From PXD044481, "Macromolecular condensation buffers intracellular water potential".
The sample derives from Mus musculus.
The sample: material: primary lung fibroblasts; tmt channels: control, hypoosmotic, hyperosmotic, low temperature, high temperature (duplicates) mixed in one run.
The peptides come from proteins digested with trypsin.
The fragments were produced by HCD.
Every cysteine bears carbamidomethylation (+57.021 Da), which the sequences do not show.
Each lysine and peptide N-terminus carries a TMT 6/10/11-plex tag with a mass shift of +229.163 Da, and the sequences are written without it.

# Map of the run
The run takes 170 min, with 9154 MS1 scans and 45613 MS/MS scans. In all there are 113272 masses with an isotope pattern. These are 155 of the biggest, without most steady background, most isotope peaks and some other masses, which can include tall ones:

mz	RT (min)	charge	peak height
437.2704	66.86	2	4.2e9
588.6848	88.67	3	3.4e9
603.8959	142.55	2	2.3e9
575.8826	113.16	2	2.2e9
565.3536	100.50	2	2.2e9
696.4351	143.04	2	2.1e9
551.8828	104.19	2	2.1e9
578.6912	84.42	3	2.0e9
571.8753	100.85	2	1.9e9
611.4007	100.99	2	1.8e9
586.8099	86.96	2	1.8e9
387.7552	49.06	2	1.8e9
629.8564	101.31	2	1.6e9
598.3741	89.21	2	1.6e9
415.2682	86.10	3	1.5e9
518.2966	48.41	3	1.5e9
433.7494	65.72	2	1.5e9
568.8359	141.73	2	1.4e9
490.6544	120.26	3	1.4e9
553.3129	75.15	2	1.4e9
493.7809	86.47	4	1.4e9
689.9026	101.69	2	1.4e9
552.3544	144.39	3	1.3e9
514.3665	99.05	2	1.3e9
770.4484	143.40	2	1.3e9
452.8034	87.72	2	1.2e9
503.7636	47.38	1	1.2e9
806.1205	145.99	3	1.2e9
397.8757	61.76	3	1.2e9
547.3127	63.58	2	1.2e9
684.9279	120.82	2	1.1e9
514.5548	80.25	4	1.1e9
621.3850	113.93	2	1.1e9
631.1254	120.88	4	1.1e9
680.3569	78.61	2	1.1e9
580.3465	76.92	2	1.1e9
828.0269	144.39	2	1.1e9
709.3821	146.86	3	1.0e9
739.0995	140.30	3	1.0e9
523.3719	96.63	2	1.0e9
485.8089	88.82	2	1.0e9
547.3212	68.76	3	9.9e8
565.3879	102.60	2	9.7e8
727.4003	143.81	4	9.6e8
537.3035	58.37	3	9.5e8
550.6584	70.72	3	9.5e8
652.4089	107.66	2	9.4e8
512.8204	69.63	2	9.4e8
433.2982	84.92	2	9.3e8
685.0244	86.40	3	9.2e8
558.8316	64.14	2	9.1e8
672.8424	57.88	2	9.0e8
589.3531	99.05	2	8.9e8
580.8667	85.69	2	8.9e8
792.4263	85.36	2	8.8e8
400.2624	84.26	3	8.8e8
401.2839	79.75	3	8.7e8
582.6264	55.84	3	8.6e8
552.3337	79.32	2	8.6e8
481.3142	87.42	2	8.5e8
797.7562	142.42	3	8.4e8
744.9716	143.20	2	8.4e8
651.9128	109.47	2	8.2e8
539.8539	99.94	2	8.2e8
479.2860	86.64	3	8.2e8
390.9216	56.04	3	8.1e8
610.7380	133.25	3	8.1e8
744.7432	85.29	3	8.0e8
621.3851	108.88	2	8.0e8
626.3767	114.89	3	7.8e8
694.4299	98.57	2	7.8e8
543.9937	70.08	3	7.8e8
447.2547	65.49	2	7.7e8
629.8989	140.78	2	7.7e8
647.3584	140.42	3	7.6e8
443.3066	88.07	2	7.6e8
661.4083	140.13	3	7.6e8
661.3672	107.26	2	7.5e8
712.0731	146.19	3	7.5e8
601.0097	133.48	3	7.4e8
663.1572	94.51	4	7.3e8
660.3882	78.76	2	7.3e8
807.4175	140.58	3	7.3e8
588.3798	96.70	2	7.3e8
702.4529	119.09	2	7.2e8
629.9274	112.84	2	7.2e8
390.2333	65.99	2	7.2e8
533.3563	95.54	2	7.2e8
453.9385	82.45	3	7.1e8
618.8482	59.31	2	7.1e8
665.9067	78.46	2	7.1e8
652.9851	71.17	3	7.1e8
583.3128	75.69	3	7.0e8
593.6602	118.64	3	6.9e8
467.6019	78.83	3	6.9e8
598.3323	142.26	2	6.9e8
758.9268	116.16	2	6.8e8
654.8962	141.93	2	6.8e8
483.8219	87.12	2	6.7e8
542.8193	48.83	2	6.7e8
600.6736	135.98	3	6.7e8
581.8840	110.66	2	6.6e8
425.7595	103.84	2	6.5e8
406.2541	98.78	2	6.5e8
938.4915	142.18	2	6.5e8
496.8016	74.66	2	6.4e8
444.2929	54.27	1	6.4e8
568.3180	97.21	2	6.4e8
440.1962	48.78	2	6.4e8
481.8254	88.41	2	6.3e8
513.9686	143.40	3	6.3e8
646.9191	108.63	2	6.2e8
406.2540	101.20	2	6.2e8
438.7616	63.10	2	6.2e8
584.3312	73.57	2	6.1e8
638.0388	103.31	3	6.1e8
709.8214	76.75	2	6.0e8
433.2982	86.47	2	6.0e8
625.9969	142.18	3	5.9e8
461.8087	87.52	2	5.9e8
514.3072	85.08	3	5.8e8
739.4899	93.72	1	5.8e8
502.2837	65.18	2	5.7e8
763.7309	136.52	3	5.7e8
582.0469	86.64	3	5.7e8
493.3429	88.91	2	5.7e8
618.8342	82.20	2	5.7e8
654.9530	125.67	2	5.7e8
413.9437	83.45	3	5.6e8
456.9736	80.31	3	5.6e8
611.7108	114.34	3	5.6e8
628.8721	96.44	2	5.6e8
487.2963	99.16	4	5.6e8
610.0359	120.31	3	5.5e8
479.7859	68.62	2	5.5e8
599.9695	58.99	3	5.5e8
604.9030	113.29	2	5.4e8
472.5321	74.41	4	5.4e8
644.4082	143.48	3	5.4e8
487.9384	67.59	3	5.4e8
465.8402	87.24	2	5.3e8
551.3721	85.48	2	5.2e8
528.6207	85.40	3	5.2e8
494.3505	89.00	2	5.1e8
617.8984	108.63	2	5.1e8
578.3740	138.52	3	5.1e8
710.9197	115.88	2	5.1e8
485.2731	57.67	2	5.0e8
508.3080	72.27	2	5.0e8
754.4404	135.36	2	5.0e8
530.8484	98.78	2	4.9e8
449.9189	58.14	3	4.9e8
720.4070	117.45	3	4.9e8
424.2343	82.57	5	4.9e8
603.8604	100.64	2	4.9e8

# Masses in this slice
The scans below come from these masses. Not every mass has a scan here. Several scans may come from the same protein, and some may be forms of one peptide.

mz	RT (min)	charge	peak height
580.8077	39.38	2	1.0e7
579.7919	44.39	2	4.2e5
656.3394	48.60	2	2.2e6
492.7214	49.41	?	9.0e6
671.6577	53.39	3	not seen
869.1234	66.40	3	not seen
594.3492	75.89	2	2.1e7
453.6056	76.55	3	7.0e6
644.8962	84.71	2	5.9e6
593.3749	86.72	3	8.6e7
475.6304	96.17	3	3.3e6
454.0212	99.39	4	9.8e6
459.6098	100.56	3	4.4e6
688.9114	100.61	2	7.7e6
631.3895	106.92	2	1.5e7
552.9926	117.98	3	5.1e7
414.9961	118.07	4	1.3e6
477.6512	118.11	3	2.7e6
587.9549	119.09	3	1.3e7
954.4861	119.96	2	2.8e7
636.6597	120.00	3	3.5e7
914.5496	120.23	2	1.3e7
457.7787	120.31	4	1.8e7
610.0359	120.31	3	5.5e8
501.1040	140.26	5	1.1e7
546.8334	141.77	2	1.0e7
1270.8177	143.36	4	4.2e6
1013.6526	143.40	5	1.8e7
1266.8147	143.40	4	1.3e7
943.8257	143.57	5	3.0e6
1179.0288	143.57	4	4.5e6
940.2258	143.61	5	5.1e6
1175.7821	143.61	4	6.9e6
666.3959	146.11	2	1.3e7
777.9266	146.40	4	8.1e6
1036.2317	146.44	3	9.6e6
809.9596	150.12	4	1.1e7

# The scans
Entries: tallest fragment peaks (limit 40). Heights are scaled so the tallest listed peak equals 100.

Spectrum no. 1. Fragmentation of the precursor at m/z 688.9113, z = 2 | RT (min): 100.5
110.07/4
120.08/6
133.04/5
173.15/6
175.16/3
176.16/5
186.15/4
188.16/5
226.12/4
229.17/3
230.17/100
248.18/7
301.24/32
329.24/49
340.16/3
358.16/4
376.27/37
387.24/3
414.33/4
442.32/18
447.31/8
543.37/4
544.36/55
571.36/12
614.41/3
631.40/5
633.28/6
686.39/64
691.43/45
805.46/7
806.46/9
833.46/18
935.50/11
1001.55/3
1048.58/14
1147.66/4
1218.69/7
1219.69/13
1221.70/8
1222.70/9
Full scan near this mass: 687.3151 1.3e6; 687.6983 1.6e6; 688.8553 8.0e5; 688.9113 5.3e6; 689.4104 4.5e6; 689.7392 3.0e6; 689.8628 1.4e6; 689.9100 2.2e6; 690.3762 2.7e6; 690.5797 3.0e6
Proposed sequence: VIEDFPAK (very strong)
Peak annotations:
cleaved tag: 230.17
b4: 686.39
y3: 544.36
b1: 329.24
y4: 691.43
y1: 376.27
a1: 301.24
b2: 442.32
b5: 833.46
y7: 1048.58
b3: 571.36
y6: 935.50
y5: 806.46
y2: 447.31
a5: 805.46
imm F: 120.08
a2: 414.33
int IED: 358.16
a3: 543.37
b7: 1001.55

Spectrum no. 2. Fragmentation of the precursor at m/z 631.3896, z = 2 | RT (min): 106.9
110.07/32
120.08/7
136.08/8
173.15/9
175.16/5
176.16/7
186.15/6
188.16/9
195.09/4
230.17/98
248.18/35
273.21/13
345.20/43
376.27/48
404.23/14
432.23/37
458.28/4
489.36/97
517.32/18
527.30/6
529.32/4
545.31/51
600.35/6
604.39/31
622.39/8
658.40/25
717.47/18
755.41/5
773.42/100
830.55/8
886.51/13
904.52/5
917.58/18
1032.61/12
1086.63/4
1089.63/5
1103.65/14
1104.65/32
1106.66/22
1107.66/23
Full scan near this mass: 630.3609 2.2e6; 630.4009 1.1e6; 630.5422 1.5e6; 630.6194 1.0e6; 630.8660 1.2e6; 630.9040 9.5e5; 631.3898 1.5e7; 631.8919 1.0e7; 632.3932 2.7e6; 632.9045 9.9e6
Proposed sequence: DSLIDLK (weak); or DSILDIK (very weak)
The I/L forms fit the peaks equally well.
Peak annotations for the leading candidate:
b5: 773.42
cleaved tag: 230.17
y2: 489.36
b3: 545.31
y1: 376.27
b1: 345.20
b2: 432.23
y3: 604.39
b4: 658.40
y6: 917.58
a3: 517.32
y4: 717.47
a2: 404.23
b6: 886.51
y5: 830.55
precursor-H2O^2+: 622.39
b3-H2O: 527.30
b5-H2O: 755.41

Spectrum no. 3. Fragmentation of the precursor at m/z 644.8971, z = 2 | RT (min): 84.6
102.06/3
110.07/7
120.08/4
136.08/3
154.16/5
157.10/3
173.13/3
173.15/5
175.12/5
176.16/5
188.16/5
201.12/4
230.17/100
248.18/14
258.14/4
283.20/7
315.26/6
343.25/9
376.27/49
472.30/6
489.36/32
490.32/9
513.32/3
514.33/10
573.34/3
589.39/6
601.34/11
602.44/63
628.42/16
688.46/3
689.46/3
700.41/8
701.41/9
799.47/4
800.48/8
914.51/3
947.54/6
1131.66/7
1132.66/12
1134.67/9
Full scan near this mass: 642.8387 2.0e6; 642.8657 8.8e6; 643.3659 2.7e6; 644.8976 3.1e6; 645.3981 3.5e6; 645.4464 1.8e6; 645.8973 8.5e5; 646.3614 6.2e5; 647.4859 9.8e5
Proposed sequence: LEEVVNK (very strong)
Peak annotations:
cleaved tag: 230.17
y1: 376.27
b3: 601.34
b1: 343.25
y2: 490.32
y5-NH3: 800.48
b4: 700.41
b2: 472.30
a1: 315.26
y3: 589.39
b5: 799.47
y4: 688.46
imm E: 102.06
a3: 573.34

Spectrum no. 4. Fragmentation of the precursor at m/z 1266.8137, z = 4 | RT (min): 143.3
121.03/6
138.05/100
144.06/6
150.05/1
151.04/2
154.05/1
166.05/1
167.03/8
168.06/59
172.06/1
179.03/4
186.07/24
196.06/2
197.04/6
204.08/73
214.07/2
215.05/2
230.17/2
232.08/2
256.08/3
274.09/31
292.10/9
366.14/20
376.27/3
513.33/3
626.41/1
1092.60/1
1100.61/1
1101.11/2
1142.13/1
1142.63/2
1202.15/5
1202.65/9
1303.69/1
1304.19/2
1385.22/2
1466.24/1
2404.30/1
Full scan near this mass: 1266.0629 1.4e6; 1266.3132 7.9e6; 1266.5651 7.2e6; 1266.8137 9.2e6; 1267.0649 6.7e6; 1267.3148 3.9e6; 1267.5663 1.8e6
Proposed sequence: GLGFNLTELAEAEIHK carrying about 2864 Da of N-glycan of unsettled composition (strong)
Peak annotations:
ox HexNAc fragment: 138.05
ox HexNAc: 204.08
ox HexNAc-2H2O: 168.06
ox HexNAc-H2O: 186.07
ox HexHexNAc: 366.14
Y1^2+ M+1: 1202.65
ox HexNAc fragment: 144.06
Y1^2+: 1202.15
y2: 513.33
y1: 376.27
cleaved tag: 230.17
Y2^2+ M+1: 1304.19
Y0^2+ M+1: 1101.11
y3: 626.41
Y0^2+: 1100.61
Y2^2+: 1303.69

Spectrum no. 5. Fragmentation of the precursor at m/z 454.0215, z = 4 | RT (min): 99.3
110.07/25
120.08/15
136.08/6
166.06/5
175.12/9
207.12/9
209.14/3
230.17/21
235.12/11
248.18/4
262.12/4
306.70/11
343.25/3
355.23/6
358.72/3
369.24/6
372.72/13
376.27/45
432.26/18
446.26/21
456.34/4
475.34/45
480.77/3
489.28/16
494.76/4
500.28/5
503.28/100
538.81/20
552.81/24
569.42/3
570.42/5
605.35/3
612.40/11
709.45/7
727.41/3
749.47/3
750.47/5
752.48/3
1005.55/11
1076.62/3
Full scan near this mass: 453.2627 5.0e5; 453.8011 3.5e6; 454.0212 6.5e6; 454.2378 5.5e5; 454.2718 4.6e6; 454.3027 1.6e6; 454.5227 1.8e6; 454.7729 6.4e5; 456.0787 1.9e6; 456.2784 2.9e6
Proposed sequence: RMLNFNVPHVK (very strong)
Peak annotations:
b6^2+: 503.28
y2: 475.34
y1: 376.27
imm H: 110.07
b7^2+: 552.81
b5^2+: 446.26
cleaved tag: 230.17
imm F: 120.08
b4^2+: 372.72
int PH: 235.12
b6: 1005.55
y3^2+: 306.70
y3: 612.40
int PH-CO: 207.12
y4: 709.45
y4^2+: 355.23
b2-NH3: 500.28
b6-NH3^2+: 494.76
int NF: 262.12
b4-NH3: 727.41

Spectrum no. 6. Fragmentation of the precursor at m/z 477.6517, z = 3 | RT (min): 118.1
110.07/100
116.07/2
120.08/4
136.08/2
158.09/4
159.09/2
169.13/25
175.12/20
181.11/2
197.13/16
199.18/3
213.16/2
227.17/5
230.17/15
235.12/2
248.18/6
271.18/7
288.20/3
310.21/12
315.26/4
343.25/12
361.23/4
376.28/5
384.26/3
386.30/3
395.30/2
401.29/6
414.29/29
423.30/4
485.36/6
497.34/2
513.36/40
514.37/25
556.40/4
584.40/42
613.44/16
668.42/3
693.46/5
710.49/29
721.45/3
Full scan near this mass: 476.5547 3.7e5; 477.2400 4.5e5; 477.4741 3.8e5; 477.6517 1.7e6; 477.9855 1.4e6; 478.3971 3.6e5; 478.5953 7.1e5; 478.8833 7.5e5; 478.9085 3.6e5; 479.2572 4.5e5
Proposed sequence: LAVAHPVLLLR (very strong)
Peak annotations:
imm H: 110.07
b4: 584.40
b3: 513.36
b2: 414.29
y6: 710.49
y4: 514.37
int PV-CO: 169.13
y1: 175.12
int PV: 197.13
y5: 613.44
cleaved tag: 230.17
b1: 343.25
int PVL: 310.21
y2-NH3: 271.18
a3: 485.36
y3: 401.29
y6-NH3: 693.46
int LL: 227.17
a1: 315.26
int PVLL: 423.30
y1-NH3: 158.09
a4: 556.40
b5^2+: 361.23
int LL-CO: 199.18
y3-NH3: 384.26
y2: 288.20
a2: 386.30
b5: 721.45
y4-NH3: 497.34
int VL: 213.16
int HP: 235.12

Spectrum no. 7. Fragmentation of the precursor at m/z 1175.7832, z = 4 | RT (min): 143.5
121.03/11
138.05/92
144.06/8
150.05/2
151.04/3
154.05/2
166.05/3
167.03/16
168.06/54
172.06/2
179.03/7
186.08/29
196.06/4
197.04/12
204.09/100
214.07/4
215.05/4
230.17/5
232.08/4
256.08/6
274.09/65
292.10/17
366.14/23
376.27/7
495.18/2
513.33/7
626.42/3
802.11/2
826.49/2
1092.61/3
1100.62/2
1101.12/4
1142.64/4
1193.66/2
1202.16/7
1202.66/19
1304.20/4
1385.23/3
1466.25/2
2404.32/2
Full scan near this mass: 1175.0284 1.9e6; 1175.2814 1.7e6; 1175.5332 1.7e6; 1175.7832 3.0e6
Proposed sequence: GLGFNLTELAEAEIHK plus an N-glycan near 2499 Da; its composition is open, taking the precursor as the M+1 isotope peak (strong)
Peak annotations:
ox HexNAc: 204.09
ox HexNAc fragment: 138.05
ox HexNAc-2H2O: 168.06
ox HexNAc-H2O: 186.08
ox HexHexNAc: 366.14
Y1^2+ M+1: 1202.66
ox HexNAc fragment: 144.06
Y1^2+: 1202.16
y2: 513.33
y1: 376.27
cleaved tag: 230.17
Y0^2+ M+1: 1101.12
y3: 626.42
y5: 826.49
Y0^2+: 1100.62

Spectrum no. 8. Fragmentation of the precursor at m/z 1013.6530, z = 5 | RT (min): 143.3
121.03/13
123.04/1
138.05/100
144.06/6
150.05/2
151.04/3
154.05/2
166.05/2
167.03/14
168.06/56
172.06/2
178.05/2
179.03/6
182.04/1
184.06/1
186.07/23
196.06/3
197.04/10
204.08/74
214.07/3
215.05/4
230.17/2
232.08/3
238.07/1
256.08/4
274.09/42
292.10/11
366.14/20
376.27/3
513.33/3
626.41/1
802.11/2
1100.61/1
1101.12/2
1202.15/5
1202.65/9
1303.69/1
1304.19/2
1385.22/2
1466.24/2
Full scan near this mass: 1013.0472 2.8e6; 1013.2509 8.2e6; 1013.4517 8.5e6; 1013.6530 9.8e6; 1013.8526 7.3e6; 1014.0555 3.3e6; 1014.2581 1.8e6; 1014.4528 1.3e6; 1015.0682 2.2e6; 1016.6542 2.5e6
Proposed sequence: GLGFNLTELAEAEIHK plus an N-glycan near 2864 Da; its composition is open (strong)
Peak annotations:
ox HexNAc fragment: 138.05
ox HexNAc: 204.08
ox HexNAc-2H2O: 168.06
ox HexNAc-H2O: 186.07
ox HexHexNAc: 366.14
Y1^2+ M+1: 1202.65
ox HexNAc fragment: 144.06
Y1^2+: 1202.15
y2: 513.33
y1: 376.27
cleaved tag: 230.17
Y2^2+ M+1: 1304.19
Y0^2+ M+1: 1101.12
y3: 626.41
Y0^2+: 1100.61
Y2^2+: 1303.69

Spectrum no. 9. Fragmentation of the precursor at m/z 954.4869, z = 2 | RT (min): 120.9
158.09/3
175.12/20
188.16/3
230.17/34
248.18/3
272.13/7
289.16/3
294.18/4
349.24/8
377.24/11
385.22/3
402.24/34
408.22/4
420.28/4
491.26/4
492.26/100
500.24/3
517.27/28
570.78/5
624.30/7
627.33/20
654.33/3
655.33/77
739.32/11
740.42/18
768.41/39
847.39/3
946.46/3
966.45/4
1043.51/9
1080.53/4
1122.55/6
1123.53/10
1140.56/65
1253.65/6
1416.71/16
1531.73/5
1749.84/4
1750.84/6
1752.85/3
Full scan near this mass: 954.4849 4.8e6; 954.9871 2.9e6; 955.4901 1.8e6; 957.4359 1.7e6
Proposed sequence: FDYIPPVNTDDLNR (very strong)
Peak annotations:
b2: 492.26
b3: 655.33
y10: 1140.56
b4: 768.41
y3: 402.24
cleaved tag: 230.17
y4: 517.27
y11^2+: 627.33
y1: 175.12
a4: 740.42
y12: 1416.71
b1: 377.24
y10-NH3: 1123.53
y9: 1043.51
a1: 349.24
y2-NH3: 272.13
int PPVNTD: 624.30
y11: 1253.65
y10-H2O: 1122.55
y13: 1531.73
y10^2+: 570.78
int PPVN: 408.22
int PPV: 294.18
y2: 289.16
y7: 847.39
y4-NH3: 500.24
y1-NH3: 158.09
y3-NH3: 385.22
y8: 946.46

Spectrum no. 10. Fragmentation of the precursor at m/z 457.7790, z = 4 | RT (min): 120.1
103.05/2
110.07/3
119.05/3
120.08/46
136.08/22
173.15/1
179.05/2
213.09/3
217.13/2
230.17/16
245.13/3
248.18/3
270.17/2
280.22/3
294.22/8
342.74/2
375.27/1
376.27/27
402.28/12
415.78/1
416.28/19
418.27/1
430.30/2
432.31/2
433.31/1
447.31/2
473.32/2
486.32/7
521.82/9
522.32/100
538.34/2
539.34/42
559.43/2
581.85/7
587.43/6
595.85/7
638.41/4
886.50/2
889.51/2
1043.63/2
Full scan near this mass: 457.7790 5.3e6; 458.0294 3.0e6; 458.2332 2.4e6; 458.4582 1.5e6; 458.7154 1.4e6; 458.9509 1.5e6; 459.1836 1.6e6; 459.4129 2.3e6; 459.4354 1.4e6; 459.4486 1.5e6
Proposed sequence: KPFPDFVYK (very strong)
Peak annotations:
b5^2+: 522.32
imm F: 120.08
y2: 539.34
y1: 376.27
imm Y: 136.08
b3^2+: 416.28
cleaved tag: 230.17
b1^2+: 294.22
b6^2+: 595.85
b1: 587.43
y3: 638.41
int PF: 245.13
int PD: 213.09
int PF-CO: 217.13
y2^2+: 270.17
b5: 1043.63
a1: 559.43
b2^2+: 342.74

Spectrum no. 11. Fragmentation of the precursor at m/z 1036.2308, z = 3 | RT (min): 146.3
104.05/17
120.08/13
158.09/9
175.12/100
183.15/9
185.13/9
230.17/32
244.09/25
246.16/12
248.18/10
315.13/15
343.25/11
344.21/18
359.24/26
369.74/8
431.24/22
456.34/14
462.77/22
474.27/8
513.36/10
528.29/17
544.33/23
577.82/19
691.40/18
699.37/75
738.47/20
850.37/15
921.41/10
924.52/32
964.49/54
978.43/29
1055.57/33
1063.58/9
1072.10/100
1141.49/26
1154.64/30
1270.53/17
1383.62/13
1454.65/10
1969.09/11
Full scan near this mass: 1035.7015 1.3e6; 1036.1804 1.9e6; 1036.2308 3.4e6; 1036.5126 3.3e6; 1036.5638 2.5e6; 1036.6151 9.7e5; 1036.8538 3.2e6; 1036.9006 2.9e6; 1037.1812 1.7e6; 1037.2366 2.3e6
Proposed sequence: NSLFTGDPLGTGQFSFQRPLLVLVDR (weak)
Peak annotations:
y1: 175.12
y19^2+: 1072.10
b7: 964.49
cleaved tag: 230.17
b3: 544.33
b2: 431.24
b1: 344.21
b4: 691.40
imm F: 120.08
y19-NH3^2+: 1063.58
y1-NH3: 158.09

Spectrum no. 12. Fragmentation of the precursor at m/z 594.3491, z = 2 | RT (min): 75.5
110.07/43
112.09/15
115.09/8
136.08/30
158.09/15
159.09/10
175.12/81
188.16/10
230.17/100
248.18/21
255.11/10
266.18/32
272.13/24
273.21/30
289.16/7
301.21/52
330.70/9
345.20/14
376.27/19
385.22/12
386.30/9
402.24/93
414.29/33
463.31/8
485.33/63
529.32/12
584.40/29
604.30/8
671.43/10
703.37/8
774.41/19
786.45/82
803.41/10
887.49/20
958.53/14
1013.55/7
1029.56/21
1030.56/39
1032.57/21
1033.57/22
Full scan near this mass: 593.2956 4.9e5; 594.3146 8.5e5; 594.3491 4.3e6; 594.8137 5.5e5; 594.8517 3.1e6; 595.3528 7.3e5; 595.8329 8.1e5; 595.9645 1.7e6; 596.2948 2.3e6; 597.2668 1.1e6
Proposed sequence: ALAVSDLNR (very strong)
Peak annotations:
cleaved tag: 230.17
y3: 402.24
b6: 786.45
y1: 175.12
b3: 485.33
b1: 301.21
b2: 414.29
a1: 273.21
b4: 584.40
y2-NH3: 272.13
y8: 887.49
y7: 774.41
imm R-NH3: 112.09
y1-NH3: 158.09
y3-NH3: 385.22
b5: 671.43
a2: 386.30
y6: 703.37
y5: 604.30
y2: 289.16

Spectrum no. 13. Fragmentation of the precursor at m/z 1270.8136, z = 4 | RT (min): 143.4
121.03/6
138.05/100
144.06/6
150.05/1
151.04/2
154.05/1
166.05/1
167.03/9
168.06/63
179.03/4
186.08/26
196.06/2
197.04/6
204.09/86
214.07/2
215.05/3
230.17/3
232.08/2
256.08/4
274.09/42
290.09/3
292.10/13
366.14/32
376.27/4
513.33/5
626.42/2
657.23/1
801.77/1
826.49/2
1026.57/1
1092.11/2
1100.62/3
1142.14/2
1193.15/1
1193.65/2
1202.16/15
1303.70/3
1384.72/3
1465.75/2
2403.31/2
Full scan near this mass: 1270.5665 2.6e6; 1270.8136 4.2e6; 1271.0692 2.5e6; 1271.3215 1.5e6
Proposed sequence: GLGFNLTELAEAEIHK carrying about 2880 Da of N-glycan of unsettled composition (strong)
Peak annotations:
ox HexNAc fragment: 138.05
ox HexNAc: 204.09
ox HexNAc-2H2O: 168.06
ox HexHexNAc: 366.14
ox HexNAc-H2O: 186.08
Y1^2+: 1202.16
ox HexNAc fragment: 144.06
y2: 513.33
y1: 376.27
Y2^2+: 1303.70
cleaved tag: 230.17
Y3^2+: 1384.72
Y0^2+: 1100.62
y3: 626.42
Y4^2+: 1465.75
Y1: 2403.31
y5: 826.49
Y1^3+: 801.77
y7: 1026.57

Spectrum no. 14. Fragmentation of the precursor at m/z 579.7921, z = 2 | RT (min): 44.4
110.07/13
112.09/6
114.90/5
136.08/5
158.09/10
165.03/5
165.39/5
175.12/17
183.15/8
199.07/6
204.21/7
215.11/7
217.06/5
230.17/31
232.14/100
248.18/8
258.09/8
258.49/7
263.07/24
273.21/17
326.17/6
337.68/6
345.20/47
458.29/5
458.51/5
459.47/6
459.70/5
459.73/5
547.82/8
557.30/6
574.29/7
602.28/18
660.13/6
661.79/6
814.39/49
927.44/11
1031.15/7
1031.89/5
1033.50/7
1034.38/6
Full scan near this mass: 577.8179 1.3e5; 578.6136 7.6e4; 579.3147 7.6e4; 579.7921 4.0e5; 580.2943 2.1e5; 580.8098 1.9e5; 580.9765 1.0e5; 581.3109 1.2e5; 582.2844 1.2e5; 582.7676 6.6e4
Proposed sequence: DPCPIDGR (weak)
Peak annotations:
y2: 232.14
y7: 814.39
b1: 345.20
cleaved tag: 230.17
b3: 602.28
y1: 175.12
b6: 927.44
y1-NH3: 158.09
int PC: 258.09
y2-NH3: 215.11
a3: 574.29
y5: 557.30
imm R-NH3: 112.09
int PID: 326.17

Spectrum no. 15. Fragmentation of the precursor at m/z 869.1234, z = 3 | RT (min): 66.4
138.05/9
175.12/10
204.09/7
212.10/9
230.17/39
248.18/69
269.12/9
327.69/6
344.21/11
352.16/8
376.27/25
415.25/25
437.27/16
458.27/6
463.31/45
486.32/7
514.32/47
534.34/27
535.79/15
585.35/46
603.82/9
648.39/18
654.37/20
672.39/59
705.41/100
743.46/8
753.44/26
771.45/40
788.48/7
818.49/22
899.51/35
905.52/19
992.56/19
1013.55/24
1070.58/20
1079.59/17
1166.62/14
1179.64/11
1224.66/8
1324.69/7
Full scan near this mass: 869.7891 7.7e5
Proposed sequence: NAVASVQNGPGGGTSSSSIGNASK (very strong)
Peak annotations:
y5: 705.41
b5: 672.39
b3: 514.32
b4: 585.35
y2: 463.31
b6: 771.45
cleaved tag: 230.17
b7: 899.51
y3: 534.34
b6-H2O: 753.44
b2: 415.25
y1: 376.27
b8: 1013.55
y6: 818.49
b9: 1070.58
b5-H2O: 654.37
y8: 992.56
y7: 905.52
y4: 648.39
y9: 1079.59
y10: 1166.62
b1: 344.21
int GPG: 212.10
int NGP: 269.12
a6: 743.46
y12: 1324.69
a3: 486.32

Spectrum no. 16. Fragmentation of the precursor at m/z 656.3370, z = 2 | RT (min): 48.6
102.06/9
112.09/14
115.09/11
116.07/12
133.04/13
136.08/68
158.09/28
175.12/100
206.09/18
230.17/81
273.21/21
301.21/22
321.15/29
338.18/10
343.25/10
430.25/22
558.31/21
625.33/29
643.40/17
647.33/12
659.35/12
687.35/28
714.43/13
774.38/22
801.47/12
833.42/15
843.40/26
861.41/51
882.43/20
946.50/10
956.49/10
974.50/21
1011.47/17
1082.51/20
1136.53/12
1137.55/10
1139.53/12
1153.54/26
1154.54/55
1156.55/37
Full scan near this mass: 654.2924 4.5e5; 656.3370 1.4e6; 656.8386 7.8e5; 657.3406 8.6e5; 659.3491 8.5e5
Proposed sequence: AEQESSLYR (very strong)
Peak annotations:
y1: 175.12
cleaved tag: 230.17
imm Y: 136.08
b6: 861.41
y2-NH3: 321.15
y5: 625.33
y1-NH3: 158.09
b4: 687.35
b6-H2O: 843.40
b5: 774.38
b1: 301.21
b2: 430.25
b7: 974.50
b3: 558.31
a1: 273.21
y7: 882.43
y8: 1011.47
a6: 833.42
imm R-NH3: 112.09
a4: 659.35
precursor-H2O^2+: 647.33
b7-H2O: 956.49
y2: 338.18
a7: 946.50
imm E: 102.06

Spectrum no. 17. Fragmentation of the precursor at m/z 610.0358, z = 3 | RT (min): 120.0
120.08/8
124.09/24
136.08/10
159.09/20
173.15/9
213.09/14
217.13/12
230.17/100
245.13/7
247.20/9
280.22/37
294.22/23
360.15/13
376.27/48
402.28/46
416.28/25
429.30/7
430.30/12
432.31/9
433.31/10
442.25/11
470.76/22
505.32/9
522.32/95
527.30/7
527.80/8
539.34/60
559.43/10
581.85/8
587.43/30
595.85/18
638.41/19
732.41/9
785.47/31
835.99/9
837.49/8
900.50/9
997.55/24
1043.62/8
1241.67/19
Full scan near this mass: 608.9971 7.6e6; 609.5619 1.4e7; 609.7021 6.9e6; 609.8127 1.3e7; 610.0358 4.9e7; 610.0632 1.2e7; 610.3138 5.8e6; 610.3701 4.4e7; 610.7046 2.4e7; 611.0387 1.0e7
Same neutral mass as scan 10, at another charge and at about the same time. Shared peaks include that scan's b1^2+, b3^2+, b5, b5^2+, b6^2+, y1, y2 and y3.
Proposed sequence: KPFPDFVYK (very strong)
Peak annotations:
cleaved tag: 230.17
b5^2+: 522.32
y2: 539.34
y1: 376.27
y4: 785.47
b1: 587.43
b3^2+: 416.28
y6: 997.55
b1^2+: 294.22
y3: 638.41
y8: 1241.67
b6^2+: 595.85
int PD: 213.09
int FPD: 360.15
int PF-CO: 217.13
imm Y: 136.08
a1: 559.43
y5: 900.50
imm F: 120.08
b5: 1043.62
int PF: 245.13

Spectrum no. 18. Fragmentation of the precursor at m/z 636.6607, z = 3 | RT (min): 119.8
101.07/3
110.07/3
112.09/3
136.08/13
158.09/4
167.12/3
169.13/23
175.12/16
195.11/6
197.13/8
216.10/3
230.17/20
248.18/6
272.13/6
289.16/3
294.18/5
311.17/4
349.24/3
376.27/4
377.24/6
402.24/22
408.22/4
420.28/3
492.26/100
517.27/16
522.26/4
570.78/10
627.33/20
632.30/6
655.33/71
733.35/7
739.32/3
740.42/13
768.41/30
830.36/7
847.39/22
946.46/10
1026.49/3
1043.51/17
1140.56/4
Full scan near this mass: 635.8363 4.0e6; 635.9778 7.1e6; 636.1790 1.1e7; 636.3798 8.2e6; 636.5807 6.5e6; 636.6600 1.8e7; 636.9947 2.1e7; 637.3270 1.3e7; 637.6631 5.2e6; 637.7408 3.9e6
The same neutral mass as scan 9, in a different charge state. The peaks in common include that scan's y3, y4, y7, y8, y9, y10, y10^2+ and y11^2+.
Proposed sequence: FDYIPPVNTDDLNR (very strong)
Peak annotations:
b2: 492.26
b3: 655.33
b4: 768.41
int PV-CO: 169.13
y3: 402.24
y7: 847.39
cleaved tag: 230.17
y11^2+: 627.33
y9: 1043.51
y4: 517.27
y1: 175.12
imm Y: 136.08
a4: 740.42
y10^2+: 570.78
y8: 946.46
int PV: 197.13
y6: 733.35
y7-NH3: 830.36
b1: 377.24
int PP: 195.11
y2-NH3: 272.13
y5: 632.30
int PPV: 294.18
y10: 1140.56
int PVN: 311.17
y9^2+: 522.26
int PPVN: 408.22
y1-NH3: 158.09
y2: 289.16
int PP-CO: 167.12
y9-NH3: 1026.49
a1: 349.24
imm R-NH3: 112.09
int NT: 216.10

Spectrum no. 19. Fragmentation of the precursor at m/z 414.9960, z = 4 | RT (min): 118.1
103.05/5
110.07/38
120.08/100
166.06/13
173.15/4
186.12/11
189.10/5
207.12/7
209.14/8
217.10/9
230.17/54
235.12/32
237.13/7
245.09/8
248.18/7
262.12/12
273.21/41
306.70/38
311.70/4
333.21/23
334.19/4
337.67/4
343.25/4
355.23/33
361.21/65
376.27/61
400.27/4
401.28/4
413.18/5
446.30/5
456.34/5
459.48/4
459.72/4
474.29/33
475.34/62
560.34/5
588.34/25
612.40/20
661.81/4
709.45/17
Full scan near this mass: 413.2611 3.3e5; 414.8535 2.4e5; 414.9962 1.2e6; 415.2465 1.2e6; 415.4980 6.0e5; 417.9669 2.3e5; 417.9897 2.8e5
Against scan 5, the neutral mass is about 156.10 Da lighter. Recurring here: that scan's y1, y2, y3, y3^2+, y4 and y4^2+.
Proposed sequence: MLNFNVPHVK (very strong)
Peak annotations:
imm F: 120.08
b1: 361.21
y2: 475.34
y1: 376.27
cleaved tag: 230.17
y3^2+: 306.70
imm H: 110.07
b2: 474.29
y4^2+: 355.23
int PH: 235.12
b3: 588.34
a1: 333.21
y3: 612.40
y4: 709.45
int NF: 262.12
int HV-CO: 209.14
int HV: 237.13
int PH-CO: 207.12
a2: 446.30
a3: 560.34
int VPH: 334.19

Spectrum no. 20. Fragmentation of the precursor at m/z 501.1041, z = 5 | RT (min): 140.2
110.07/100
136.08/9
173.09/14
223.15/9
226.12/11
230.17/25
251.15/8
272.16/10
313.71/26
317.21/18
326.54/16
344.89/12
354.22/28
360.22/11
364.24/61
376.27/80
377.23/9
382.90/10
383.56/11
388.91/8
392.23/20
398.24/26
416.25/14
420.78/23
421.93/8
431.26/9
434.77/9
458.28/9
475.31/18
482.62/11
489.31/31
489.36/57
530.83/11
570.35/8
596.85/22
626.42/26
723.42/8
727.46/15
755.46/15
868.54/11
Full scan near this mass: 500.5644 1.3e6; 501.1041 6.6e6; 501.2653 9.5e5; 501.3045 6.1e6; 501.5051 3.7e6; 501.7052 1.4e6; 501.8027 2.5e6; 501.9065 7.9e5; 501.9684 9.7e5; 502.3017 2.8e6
Proposed sequence: RLIDLHTNVATAVLEHIK (very strong)
Peak annotations:
imm H: 110.07
y1: 376.27
b4^2+: 364.24
y2: 489.36
b6^2+: 489.31
b8^3+: 398.24
y3: 626.42
y3^2+: 313.71
cleaved tag: 230.17
b5^2+: 420.78
b8^2+: 596.85
b6^3+: 326.54
y4: 755.46
b4: 727.46
int AT: 173.09
b7^3+: 360.22
y5: 868.54
b7-H2O^2+: 530.83
int VAT: 272.16
y5^2+: 434.77
int LH-CO: 223.15
b9^3+: 431.26
int LH: 251.15
y8^2+: 570.35
b11-H2O^2+: 723.42

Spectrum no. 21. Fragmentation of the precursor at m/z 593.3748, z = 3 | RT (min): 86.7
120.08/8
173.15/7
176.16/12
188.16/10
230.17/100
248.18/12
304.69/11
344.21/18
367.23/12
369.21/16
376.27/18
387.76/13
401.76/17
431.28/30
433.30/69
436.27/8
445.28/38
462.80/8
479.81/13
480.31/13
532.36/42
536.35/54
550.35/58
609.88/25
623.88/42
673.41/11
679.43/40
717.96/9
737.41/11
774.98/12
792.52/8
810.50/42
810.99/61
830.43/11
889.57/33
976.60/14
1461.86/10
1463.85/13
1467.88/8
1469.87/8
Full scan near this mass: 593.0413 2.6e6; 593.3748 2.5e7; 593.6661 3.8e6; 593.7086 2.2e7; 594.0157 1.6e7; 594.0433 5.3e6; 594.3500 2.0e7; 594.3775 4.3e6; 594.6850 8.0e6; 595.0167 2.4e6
Proposed sequence: NTKSPLFVGK (very strong)
Peak annotations:
cleaved tag: 230.17
y2: 433.30
b6^2+: 550.35
b7^2+: 623.88
y3: 532.36
y4: 679.43
b4^2+: 445.28
y1: 376.27
b1: 344.21
b3^2+: 401.76
y7: 976.60
b8^2+: 673.41
y9^2+: 717.96
y5: 792.52
b4-H2O^2+: 436.27
imm F: 120.08

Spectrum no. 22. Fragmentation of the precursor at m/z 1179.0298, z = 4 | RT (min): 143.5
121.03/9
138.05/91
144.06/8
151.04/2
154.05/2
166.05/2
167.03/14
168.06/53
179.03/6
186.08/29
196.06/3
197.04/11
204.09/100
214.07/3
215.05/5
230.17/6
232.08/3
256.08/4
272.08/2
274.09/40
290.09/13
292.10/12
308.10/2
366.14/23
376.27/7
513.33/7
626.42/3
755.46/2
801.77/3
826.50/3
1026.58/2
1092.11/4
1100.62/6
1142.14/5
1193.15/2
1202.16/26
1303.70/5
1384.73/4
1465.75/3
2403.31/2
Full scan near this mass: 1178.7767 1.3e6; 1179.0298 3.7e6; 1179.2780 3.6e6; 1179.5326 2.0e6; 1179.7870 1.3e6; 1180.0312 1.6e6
Proposed sequence: GLGFN(HexNAc4Hex5NeuAc2NeuGc1)LTELAEAEIHK isolated at M+1 (strong)
Peak annotations:
ox HexNAc: 204.09
ox HexNAc fragment: 138.05
ox HexNAc-2H2O: 168.06
ox NeuAc-H2O: 274.09
ox HexNAc-H2O: 186.08
Y1^2+: 1202.16
ox HexHexNAc: 366.14
ox NeuGc-H2O: 290.09
ox NeuAc: 292.10
ox HexNAc fragment: 144.06
y2: 513.33
y1: 376.27
Y0^2+: 1100.62
cleaved tag: 230.17
Y2^2+: 1303.70
Y3^2+: 1384.73
Y1^3+: 801.77
y3: 626.42
Y4^2+: 1465.75
y5: 826.50
ox NeuGc: 308.10
Y1: 2403.31
y7: 1026.58
y4: 755.46

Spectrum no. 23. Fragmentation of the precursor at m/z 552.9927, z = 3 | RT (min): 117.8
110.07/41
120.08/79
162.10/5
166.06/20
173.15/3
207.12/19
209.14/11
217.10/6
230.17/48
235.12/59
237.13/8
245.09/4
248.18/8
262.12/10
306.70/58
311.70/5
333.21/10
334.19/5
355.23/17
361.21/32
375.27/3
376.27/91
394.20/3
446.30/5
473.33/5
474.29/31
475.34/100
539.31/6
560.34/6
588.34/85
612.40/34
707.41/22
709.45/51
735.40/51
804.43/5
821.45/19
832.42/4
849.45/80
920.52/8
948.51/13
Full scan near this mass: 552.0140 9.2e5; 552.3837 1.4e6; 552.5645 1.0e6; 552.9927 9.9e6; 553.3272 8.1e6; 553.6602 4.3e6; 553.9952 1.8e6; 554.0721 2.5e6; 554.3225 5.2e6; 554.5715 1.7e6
Same neutral mass as scan 19, at another charge and at about the same time. The peaks in common include scan 19's b2, b3, y1, y2, y3, y3^2+, y4 and y4^2+.
Proposed sequence: MLNFNVPHVK (very strong)
Peak annotations:
y2: 475.34
y1: 376.27
b3: 588.34
b5: 849.45
imm F: 120.08
int PH: 235.12
y3^2+: 306.70
y4: 709.45
b4: 735.40
cleaved tag: 230.17
imm H: 110.07
y3: 612.40
b1: 361.21
b2: 474.29
a4: 707.41
a5: 821.45
int PH-CO: 207.12
y4^2+: 355.23
b6: 948.51
int HV-CO: 209.14
int NF: 262.12
a1: 333.21
int HV: 237.13
a6: 920.52
a3: 560.34
int VPH: 334.19
a2: 446.30
b5-NH3: 832.42

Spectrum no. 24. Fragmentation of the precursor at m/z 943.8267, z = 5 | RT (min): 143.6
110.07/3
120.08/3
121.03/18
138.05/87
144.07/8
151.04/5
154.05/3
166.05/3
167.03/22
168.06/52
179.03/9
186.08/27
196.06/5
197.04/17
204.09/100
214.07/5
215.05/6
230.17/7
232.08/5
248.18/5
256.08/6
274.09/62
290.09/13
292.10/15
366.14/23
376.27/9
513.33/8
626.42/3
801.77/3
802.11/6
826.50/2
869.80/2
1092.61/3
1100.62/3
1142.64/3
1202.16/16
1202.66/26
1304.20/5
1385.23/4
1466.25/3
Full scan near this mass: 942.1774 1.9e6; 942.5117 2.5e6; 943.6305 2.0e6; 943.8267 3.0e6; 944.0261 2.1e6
Proposed sequence: GLGFNLTELAEAEIHK plus an N-glycan near 2515 Da; its composition is open (strong)
Peak annotations:
ox HexNAc: 204.09
ox HexNAc fragment: 138.05
ox HexNAc-2H2O: 168.06
ox HexNAc-H2O: 186.08
Y1^2+ M+1: 1202.66
ox HexHexNAc: 366.14
Y1^2+: 1202.16
y1: 376.27
y2: 513.33
ox HexNAc fragment: 144.07
cleaved tag: 230.17
Y1^3+ M+1: 802.11
Y1^3+: 801.77
imm F: 120.08
Y0^2+: 1100.62
y3: 626.42
imm H: 110.07
y5: 826.50

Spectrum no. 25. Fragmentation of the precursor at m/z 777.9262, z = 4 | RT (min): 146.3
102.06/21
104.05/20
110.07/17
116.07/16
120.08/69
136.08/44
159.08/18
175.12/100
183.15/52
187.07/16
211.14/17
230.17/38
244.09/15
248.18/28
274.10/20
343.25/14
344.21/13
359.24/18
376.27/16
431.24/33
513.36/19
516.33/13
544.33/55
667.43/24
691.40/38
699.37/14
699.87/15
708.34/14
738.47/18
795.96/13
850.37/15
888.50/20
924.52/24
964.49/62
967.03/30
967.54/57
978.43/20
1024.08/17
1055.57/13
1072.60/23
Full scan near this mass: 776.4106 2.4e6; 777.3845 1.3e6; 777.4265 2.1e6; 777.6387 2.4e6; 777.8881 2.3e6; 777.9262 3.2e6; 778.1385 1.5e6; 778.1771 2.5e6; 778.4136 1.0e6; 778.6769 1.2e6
Proposed sequence: NSLFTGDPLGTGQFSFQRPLLVLVDR isolated at M+2 (weak); or NSLFTGDPLGTGQFSFQ(deam)RPLLVLVDR isolated at M+1 (very weak); or NSLFTGDPLGTGQ(deam)FSFQRPLLVLVDR isolated at M+1 (very weak)
Either deamidation, or the instrument picked a heavier isotope.
Peak annotations for the leading candidate:
y1: 175.12
imm F: 120.08
b7: 964.49
y17^2+ M+1: 967.54
b3: 544.33
cleaved tag: 230.17
b4: 691.40
b2: 431.24
y17^2+: 967.03
int TGD: 274.10
a3: 516.33
b1: 344.21

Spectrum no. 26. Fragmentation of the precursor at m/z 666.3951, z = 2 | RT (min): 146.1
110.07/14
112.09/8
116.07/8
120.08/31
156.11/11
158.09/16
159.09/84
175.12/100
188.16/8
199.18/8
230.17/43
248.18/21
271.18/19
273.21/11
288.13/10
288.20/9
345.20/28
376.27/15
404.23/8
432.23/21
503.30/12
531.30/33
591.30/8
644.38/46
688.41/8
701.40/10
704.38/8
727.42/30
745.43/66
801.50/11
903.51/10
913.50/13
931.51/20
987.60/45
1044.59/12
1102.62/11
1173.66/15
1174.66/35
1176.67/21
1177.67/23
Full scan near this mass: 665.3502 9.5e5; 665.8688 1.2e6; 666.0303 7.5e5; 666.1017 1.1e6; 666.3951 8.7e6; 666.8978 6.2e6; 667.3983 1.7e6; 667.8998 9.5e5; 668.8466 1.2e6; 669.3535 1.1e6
Proposed sequence: DSVLTWLLR (very strong)
Peak annotations:
y1: 175.12
imm W: 159.09
b5: 745.43
b4: 644.38
y8: 987.60
cleaved tag: 230.17
b3: 531.30
b5-H2O: 727.42
b1: 345.20
b2: 432.23
b6: 931.51
y2-NH3: 271.18
y1-NH3: 158.09
b6-H2O: 913.50
a3: 503.30
b7: 1044.59
y6: 801.50
a6: 903.51
int TW: 288.13
y2: 288.20
a2: 404.23
imm R-NH3: 112.09
y5: 688.41

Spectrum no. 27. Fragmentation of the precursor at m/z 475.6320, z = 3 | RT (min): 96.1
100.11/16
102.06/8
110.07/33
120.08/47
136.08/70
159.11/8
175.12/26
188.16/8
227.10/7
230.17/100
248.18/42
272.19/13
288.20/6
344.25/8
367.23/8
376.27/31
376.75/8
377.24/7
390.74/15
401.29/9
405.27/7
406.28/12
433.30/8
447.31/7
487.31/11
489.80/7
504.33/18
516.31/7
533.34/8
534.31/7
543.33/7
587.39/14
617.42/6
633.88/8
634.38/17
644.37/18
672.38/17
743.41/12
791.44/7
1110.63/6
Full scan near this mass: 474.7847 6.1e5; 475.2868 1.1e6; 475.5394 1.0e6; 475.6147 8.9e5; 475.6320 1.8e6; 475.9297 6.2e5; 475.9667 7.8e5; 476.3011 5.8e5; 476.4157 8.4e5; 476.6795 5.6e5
Proposed sequence: RFQFLQK (very strong)
Peak annotations:
cleaved tag: 230.17
imm F: 120.08
y1: 376.27
b3-NH3: 644.37
y2: 504.33
y2-NH3: 487.31
b2: 533.34
b4-NH3: 791.44
b2-NH3: 516.31
y3: 617.42

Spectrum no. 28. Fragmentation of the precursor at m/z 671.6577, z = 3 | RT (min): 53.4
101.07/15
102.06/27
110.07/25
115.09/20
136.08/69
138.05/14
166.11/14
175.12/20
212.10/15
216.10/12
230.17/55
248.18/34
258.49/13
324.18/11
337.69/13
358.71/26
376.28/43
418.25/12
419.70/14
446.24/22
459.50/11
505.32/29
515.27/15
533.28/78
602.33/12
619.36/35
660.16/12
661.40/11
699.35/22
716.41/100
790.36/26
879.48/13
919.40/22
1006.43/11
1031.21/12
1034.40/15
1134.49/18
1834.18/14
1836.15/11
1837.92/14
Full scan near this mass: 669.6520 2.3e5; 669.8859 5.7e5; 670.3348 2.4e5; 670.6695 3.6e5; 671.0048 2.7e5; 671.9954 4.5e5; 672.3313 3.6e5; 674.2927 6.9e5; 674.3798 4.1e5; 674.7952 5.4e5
Proposed sequence: SESPCESQYPNEK (very strong)
Peak annotations:
y4: 716.41
b3: 533.28
imm Y: 136.08
cleaved tag: 230.17
y1: 376.28
y3: 619.36
y2: 505.32
imm E: 102.06
b5: 790.36
y4^2+: 358.71
b6: 919.40
b2: 446.24
b8: 1134.49
imm Q: 101.07
b3-H2O: 515.27
int PN: 212.10
y5: 879.48
a2: 418.25
int SQ: 216.10
y3-NH3: 602.33
b7: 1006.43

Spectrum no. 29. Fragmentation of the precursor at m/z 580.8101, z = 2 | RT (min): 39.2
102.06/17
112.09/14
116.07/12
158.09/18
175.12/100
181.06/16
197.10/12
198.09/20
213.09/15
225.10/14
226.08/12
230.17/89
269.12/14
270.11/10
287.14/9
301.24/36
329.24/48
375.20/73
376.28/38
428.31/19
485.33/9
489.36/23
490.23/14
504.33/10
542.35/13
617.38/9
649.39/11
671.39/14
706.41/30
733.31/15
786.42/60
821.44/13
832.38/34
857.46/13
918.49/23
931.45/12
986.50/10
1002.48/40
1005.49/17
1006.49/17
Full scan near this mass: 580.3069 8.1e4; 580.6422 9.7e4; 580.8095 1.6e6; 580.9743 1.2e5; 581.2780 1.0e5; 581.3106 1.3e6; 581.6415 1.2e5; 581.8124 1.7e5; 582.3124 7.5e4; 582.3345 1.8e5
Proposed sequence: VGREDAER (strong)
Peak annotations:
y1: 175.12
cleaved tag: 230.17
y3: 375.20
b5: 786.42
b1: 329.24
a1: 301.24
y7: 832.38
y1-NH3: 158.09
imm E: 102.06
b4: 671.39
y4: 490.23
imm R-NH3: 112.09
b6: 857.46
b3: 542.35
b7: 986.50
y2-NH3: 287.14

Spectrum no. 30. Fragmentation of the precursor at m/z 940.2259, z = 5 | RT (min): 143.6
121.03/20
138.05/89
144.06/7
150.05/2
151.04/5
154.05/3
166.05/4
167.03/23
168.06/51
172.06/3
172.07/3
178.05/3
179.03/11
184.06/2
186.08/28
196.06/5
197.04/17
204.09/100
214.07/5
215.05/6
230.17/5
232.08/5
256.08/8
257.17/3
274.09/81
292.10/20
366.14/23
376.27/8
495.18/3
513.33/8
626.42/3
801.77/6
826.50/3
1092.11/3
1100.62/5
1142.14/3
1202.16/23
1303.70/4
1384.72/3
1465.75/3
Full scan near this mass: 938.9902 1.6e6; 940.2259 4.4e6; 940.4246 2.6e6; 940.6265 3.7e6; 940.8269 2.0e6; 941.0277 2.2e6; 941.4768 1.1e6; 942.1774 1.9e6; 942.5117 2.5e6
Proposed sequence: GLGFN(HexNAc4Hex5NeuAc3)LTELAEAEIHK isolated at M+1 (strong)
Peak annotations:
ox HexNAc: 204.09
ox HexNAc fragment: 138.05
ox NeuAc-H2O: 274.09
ox HexNAc-2H2O: 168.06
ox HexNAc-H2O: 186.08
Y1^2+: 1202.16
ox HexHexNAc: 366.14
ox NeuAc: 292.10
y2: 513.33
y1: 376.27
ox HexNAc fragment: 144.06
Y1^3+: 801.77
Y0^2+: 1100.62
cleaved tag: 230.17
Y2^2+: 1303.70
y3: 626.42
Y3^2+: 1384.72
y2^2+: 257.17
y5: 826.50
Y4^2+: 1465.75

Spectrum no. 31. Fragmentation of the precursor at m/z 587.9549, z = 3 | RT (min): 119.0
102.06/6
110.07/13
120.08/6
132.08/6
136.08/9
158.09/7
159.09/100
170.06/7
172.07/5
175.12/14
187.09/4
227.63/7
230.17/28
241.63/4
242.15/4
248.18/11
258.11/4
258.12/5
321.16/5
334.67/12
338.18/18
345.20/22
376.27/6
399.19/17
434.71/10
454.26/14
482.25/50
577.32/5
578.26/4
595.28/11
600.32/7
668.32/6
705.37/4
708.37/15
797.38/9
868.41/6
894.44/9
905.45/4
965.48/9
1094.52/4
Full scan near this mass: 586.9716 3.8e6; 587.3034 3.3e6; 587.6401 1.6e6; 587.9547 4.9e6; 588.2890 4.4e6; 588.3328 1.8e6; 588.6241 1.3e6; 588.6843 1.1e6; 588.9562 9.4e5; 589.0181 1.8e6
Proposed sequence: DHWEAWLQEYR (very strong)
Peak annotations:
imm W: 159.09
b2: 482.25
cleaved tag: 230.17
b1: 345.20
y2: 338.18
b4^2+: 399.19
y5: 708.37
y1: 175.12
a2: 454.26
imm H: 110.07
b3^2+: 334.67
y4: 595.28
b5^2+: 434.71
b4: 797.38
y7: 965.48
y6: 894.44
imm Y: 136.08
y1-NH3: 158.09
b5: 868.41
imm E: 102.06
y2-NH3: 321.16
int AW: 258.12
y4-NH3: 578.26
y8: 1094.52
int QE: 258.11
int LQ: 242.15
b2^2+: 241.63

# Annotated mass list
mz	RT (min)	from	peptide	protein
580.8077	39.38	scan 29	VGREDAER	Kif1a
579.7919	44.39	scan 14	DPCPIDGR (uncertain)	Thbs2, if the peptide is right
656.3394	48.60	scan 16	AEQESSLYR	a variant or close relative of Thoc2
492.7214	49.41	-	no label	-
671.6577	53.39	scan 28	SESPCESQYPNEK	Thoc2
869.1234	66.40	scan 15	NAVASVQNGPGGGTSSSSIGNASK	Thoc2
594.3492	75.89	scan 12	ALAVSDLNR	Pc
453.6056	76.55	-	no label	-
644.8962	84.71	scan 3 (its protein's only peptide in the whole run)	LEEVVNK	Zc3h15 (rests on one peptide)
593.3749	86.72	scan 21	NTKSPLFVGK	SERPINA1 of Bos taurus, a contaminant
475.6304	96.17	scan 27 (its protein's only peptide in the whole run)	RFQFLQK	Ftsj3 (rests on one peptide)
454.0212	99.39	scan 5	RMLNFNVPHVK	Scfd1
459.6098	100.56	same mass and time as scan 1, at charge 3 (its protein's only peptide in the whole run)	VIEDFPAK	Smpd4 (rests on one peptide)
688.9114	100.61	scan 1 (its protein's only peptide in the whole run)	VIEDFPAK	Smpd4 (rests on one peptide)
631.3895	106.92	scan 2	DSLIDLK (I or L uncertain)	Thoc2
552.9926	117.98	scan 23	MLNFNVPHVK	Scfd1
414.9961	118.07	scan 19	MLNFNVPHVK	Scfd1
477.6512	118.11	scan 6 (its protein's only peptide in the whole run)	LAVAHPVLLLR	Ints1 (rests on one peptide)
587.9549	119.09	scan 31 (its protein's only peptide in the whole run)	DHWEAWLQEYR	Selenoo (rests on one peptide)
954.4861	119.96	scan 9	FDYIPPVNTDDLNR	Thbs2
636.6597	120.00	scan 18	FDYIPPVNTDDLNR	Thbs2
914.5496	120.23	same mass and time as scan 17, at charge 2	KPFPDFVYK	Dpysl2
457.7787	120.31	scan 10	KPFPDFVYK	Dpysl2
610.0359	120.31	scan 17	KPFPDFVYK	Dpysl2
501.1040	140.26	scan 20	RLIDLHTNVATAVLEHIK	Scfd1
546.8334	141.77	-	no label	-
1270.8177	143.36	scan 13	GLGFNLTELAEAEIHK carrying about 2880 Da of N-glycan of unsettled composition	SERPINA1 of Bos taurus, a contaminant
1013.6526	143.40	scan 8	GLGFNLTELAEAEIHK, glycosylated (about 2864 Da of glycan, composition uncertain)	SERPINA1 of Bos taurus, a contaminant
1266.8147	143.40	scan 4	GLGFNLTELAEAEIHK with an N-glycan of about 2864 Da, composition not settled	SERPINA1 of Bos taurus, a contaminant
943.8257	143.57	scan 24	GLGFNLTELAEAEIHK, glycosylated (about 2515 Da of glycan, composition uncertain)	SERPINA1 of Bos taurus, a contaminant
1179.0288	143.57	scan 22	GLGFN(HexNAc4Hex5NeuAc2NeuGc1)LTELAEAEIHK isolated at M+1	SERPINA1 of Bos taurus, a contaminant
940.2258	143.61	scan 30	GLGFN(HexNAc4Hex5NeuAc3)LTELAEAEIHK isolated at M+1	SERPINA1 of Bos taurus, a contaminant
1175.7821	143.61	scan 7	GLGFNLTELAEAEIHK plus an N-glycan near 2499 Da; its composition is open, taking the precursor as the M+1 isotope peak	SERPINA1 of Bos taurus, a contaminant
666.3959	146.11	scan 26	DSVLTWLLR	Kif1a (or a close relative)
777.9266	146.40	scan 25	NSLFTGDPLGTGQFSFQRPLLVLVDR isolated at M+2 (uncertain)	Scfd1
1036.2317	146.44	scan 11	NSLFTGDPLGTGQFSFQRPLLVLVDR (uncertain)	Scfd1, if the peptide is right
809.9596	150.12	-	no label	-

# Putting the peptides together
- Scans 2, 15, 16 and 28: 4 peptides of THO complex subunit 2 (Thoc2, B1AZI6) or of its close relatives.
- Scans 4, 7, 8, 13, 21, 22, 24 and 30: 2 peptides of Alpha-1-antiproteinase (SERPINA1, P34955, Bos taurus), a common contaminant. These scans cover residues 101-116 and 400-409 of its 416 residues.
- Scans 5, 19, 20, 23 and 25: 4 peptides of Sec1 family domain-containing protein 1 (Scfd1, Q8BRF7). These scans cover residues 22-32, 235-260 and 394-411 of its 639 residues. Scan 11 may belong here too.
- Scans 26 and 29: 2 peptides of Kinesin-like protein KIF1A (Kif1a, P33173). These scans cover residues 308-316 and 518-525 of its 1695 residues. 1 of the peptides could also come from a close relative.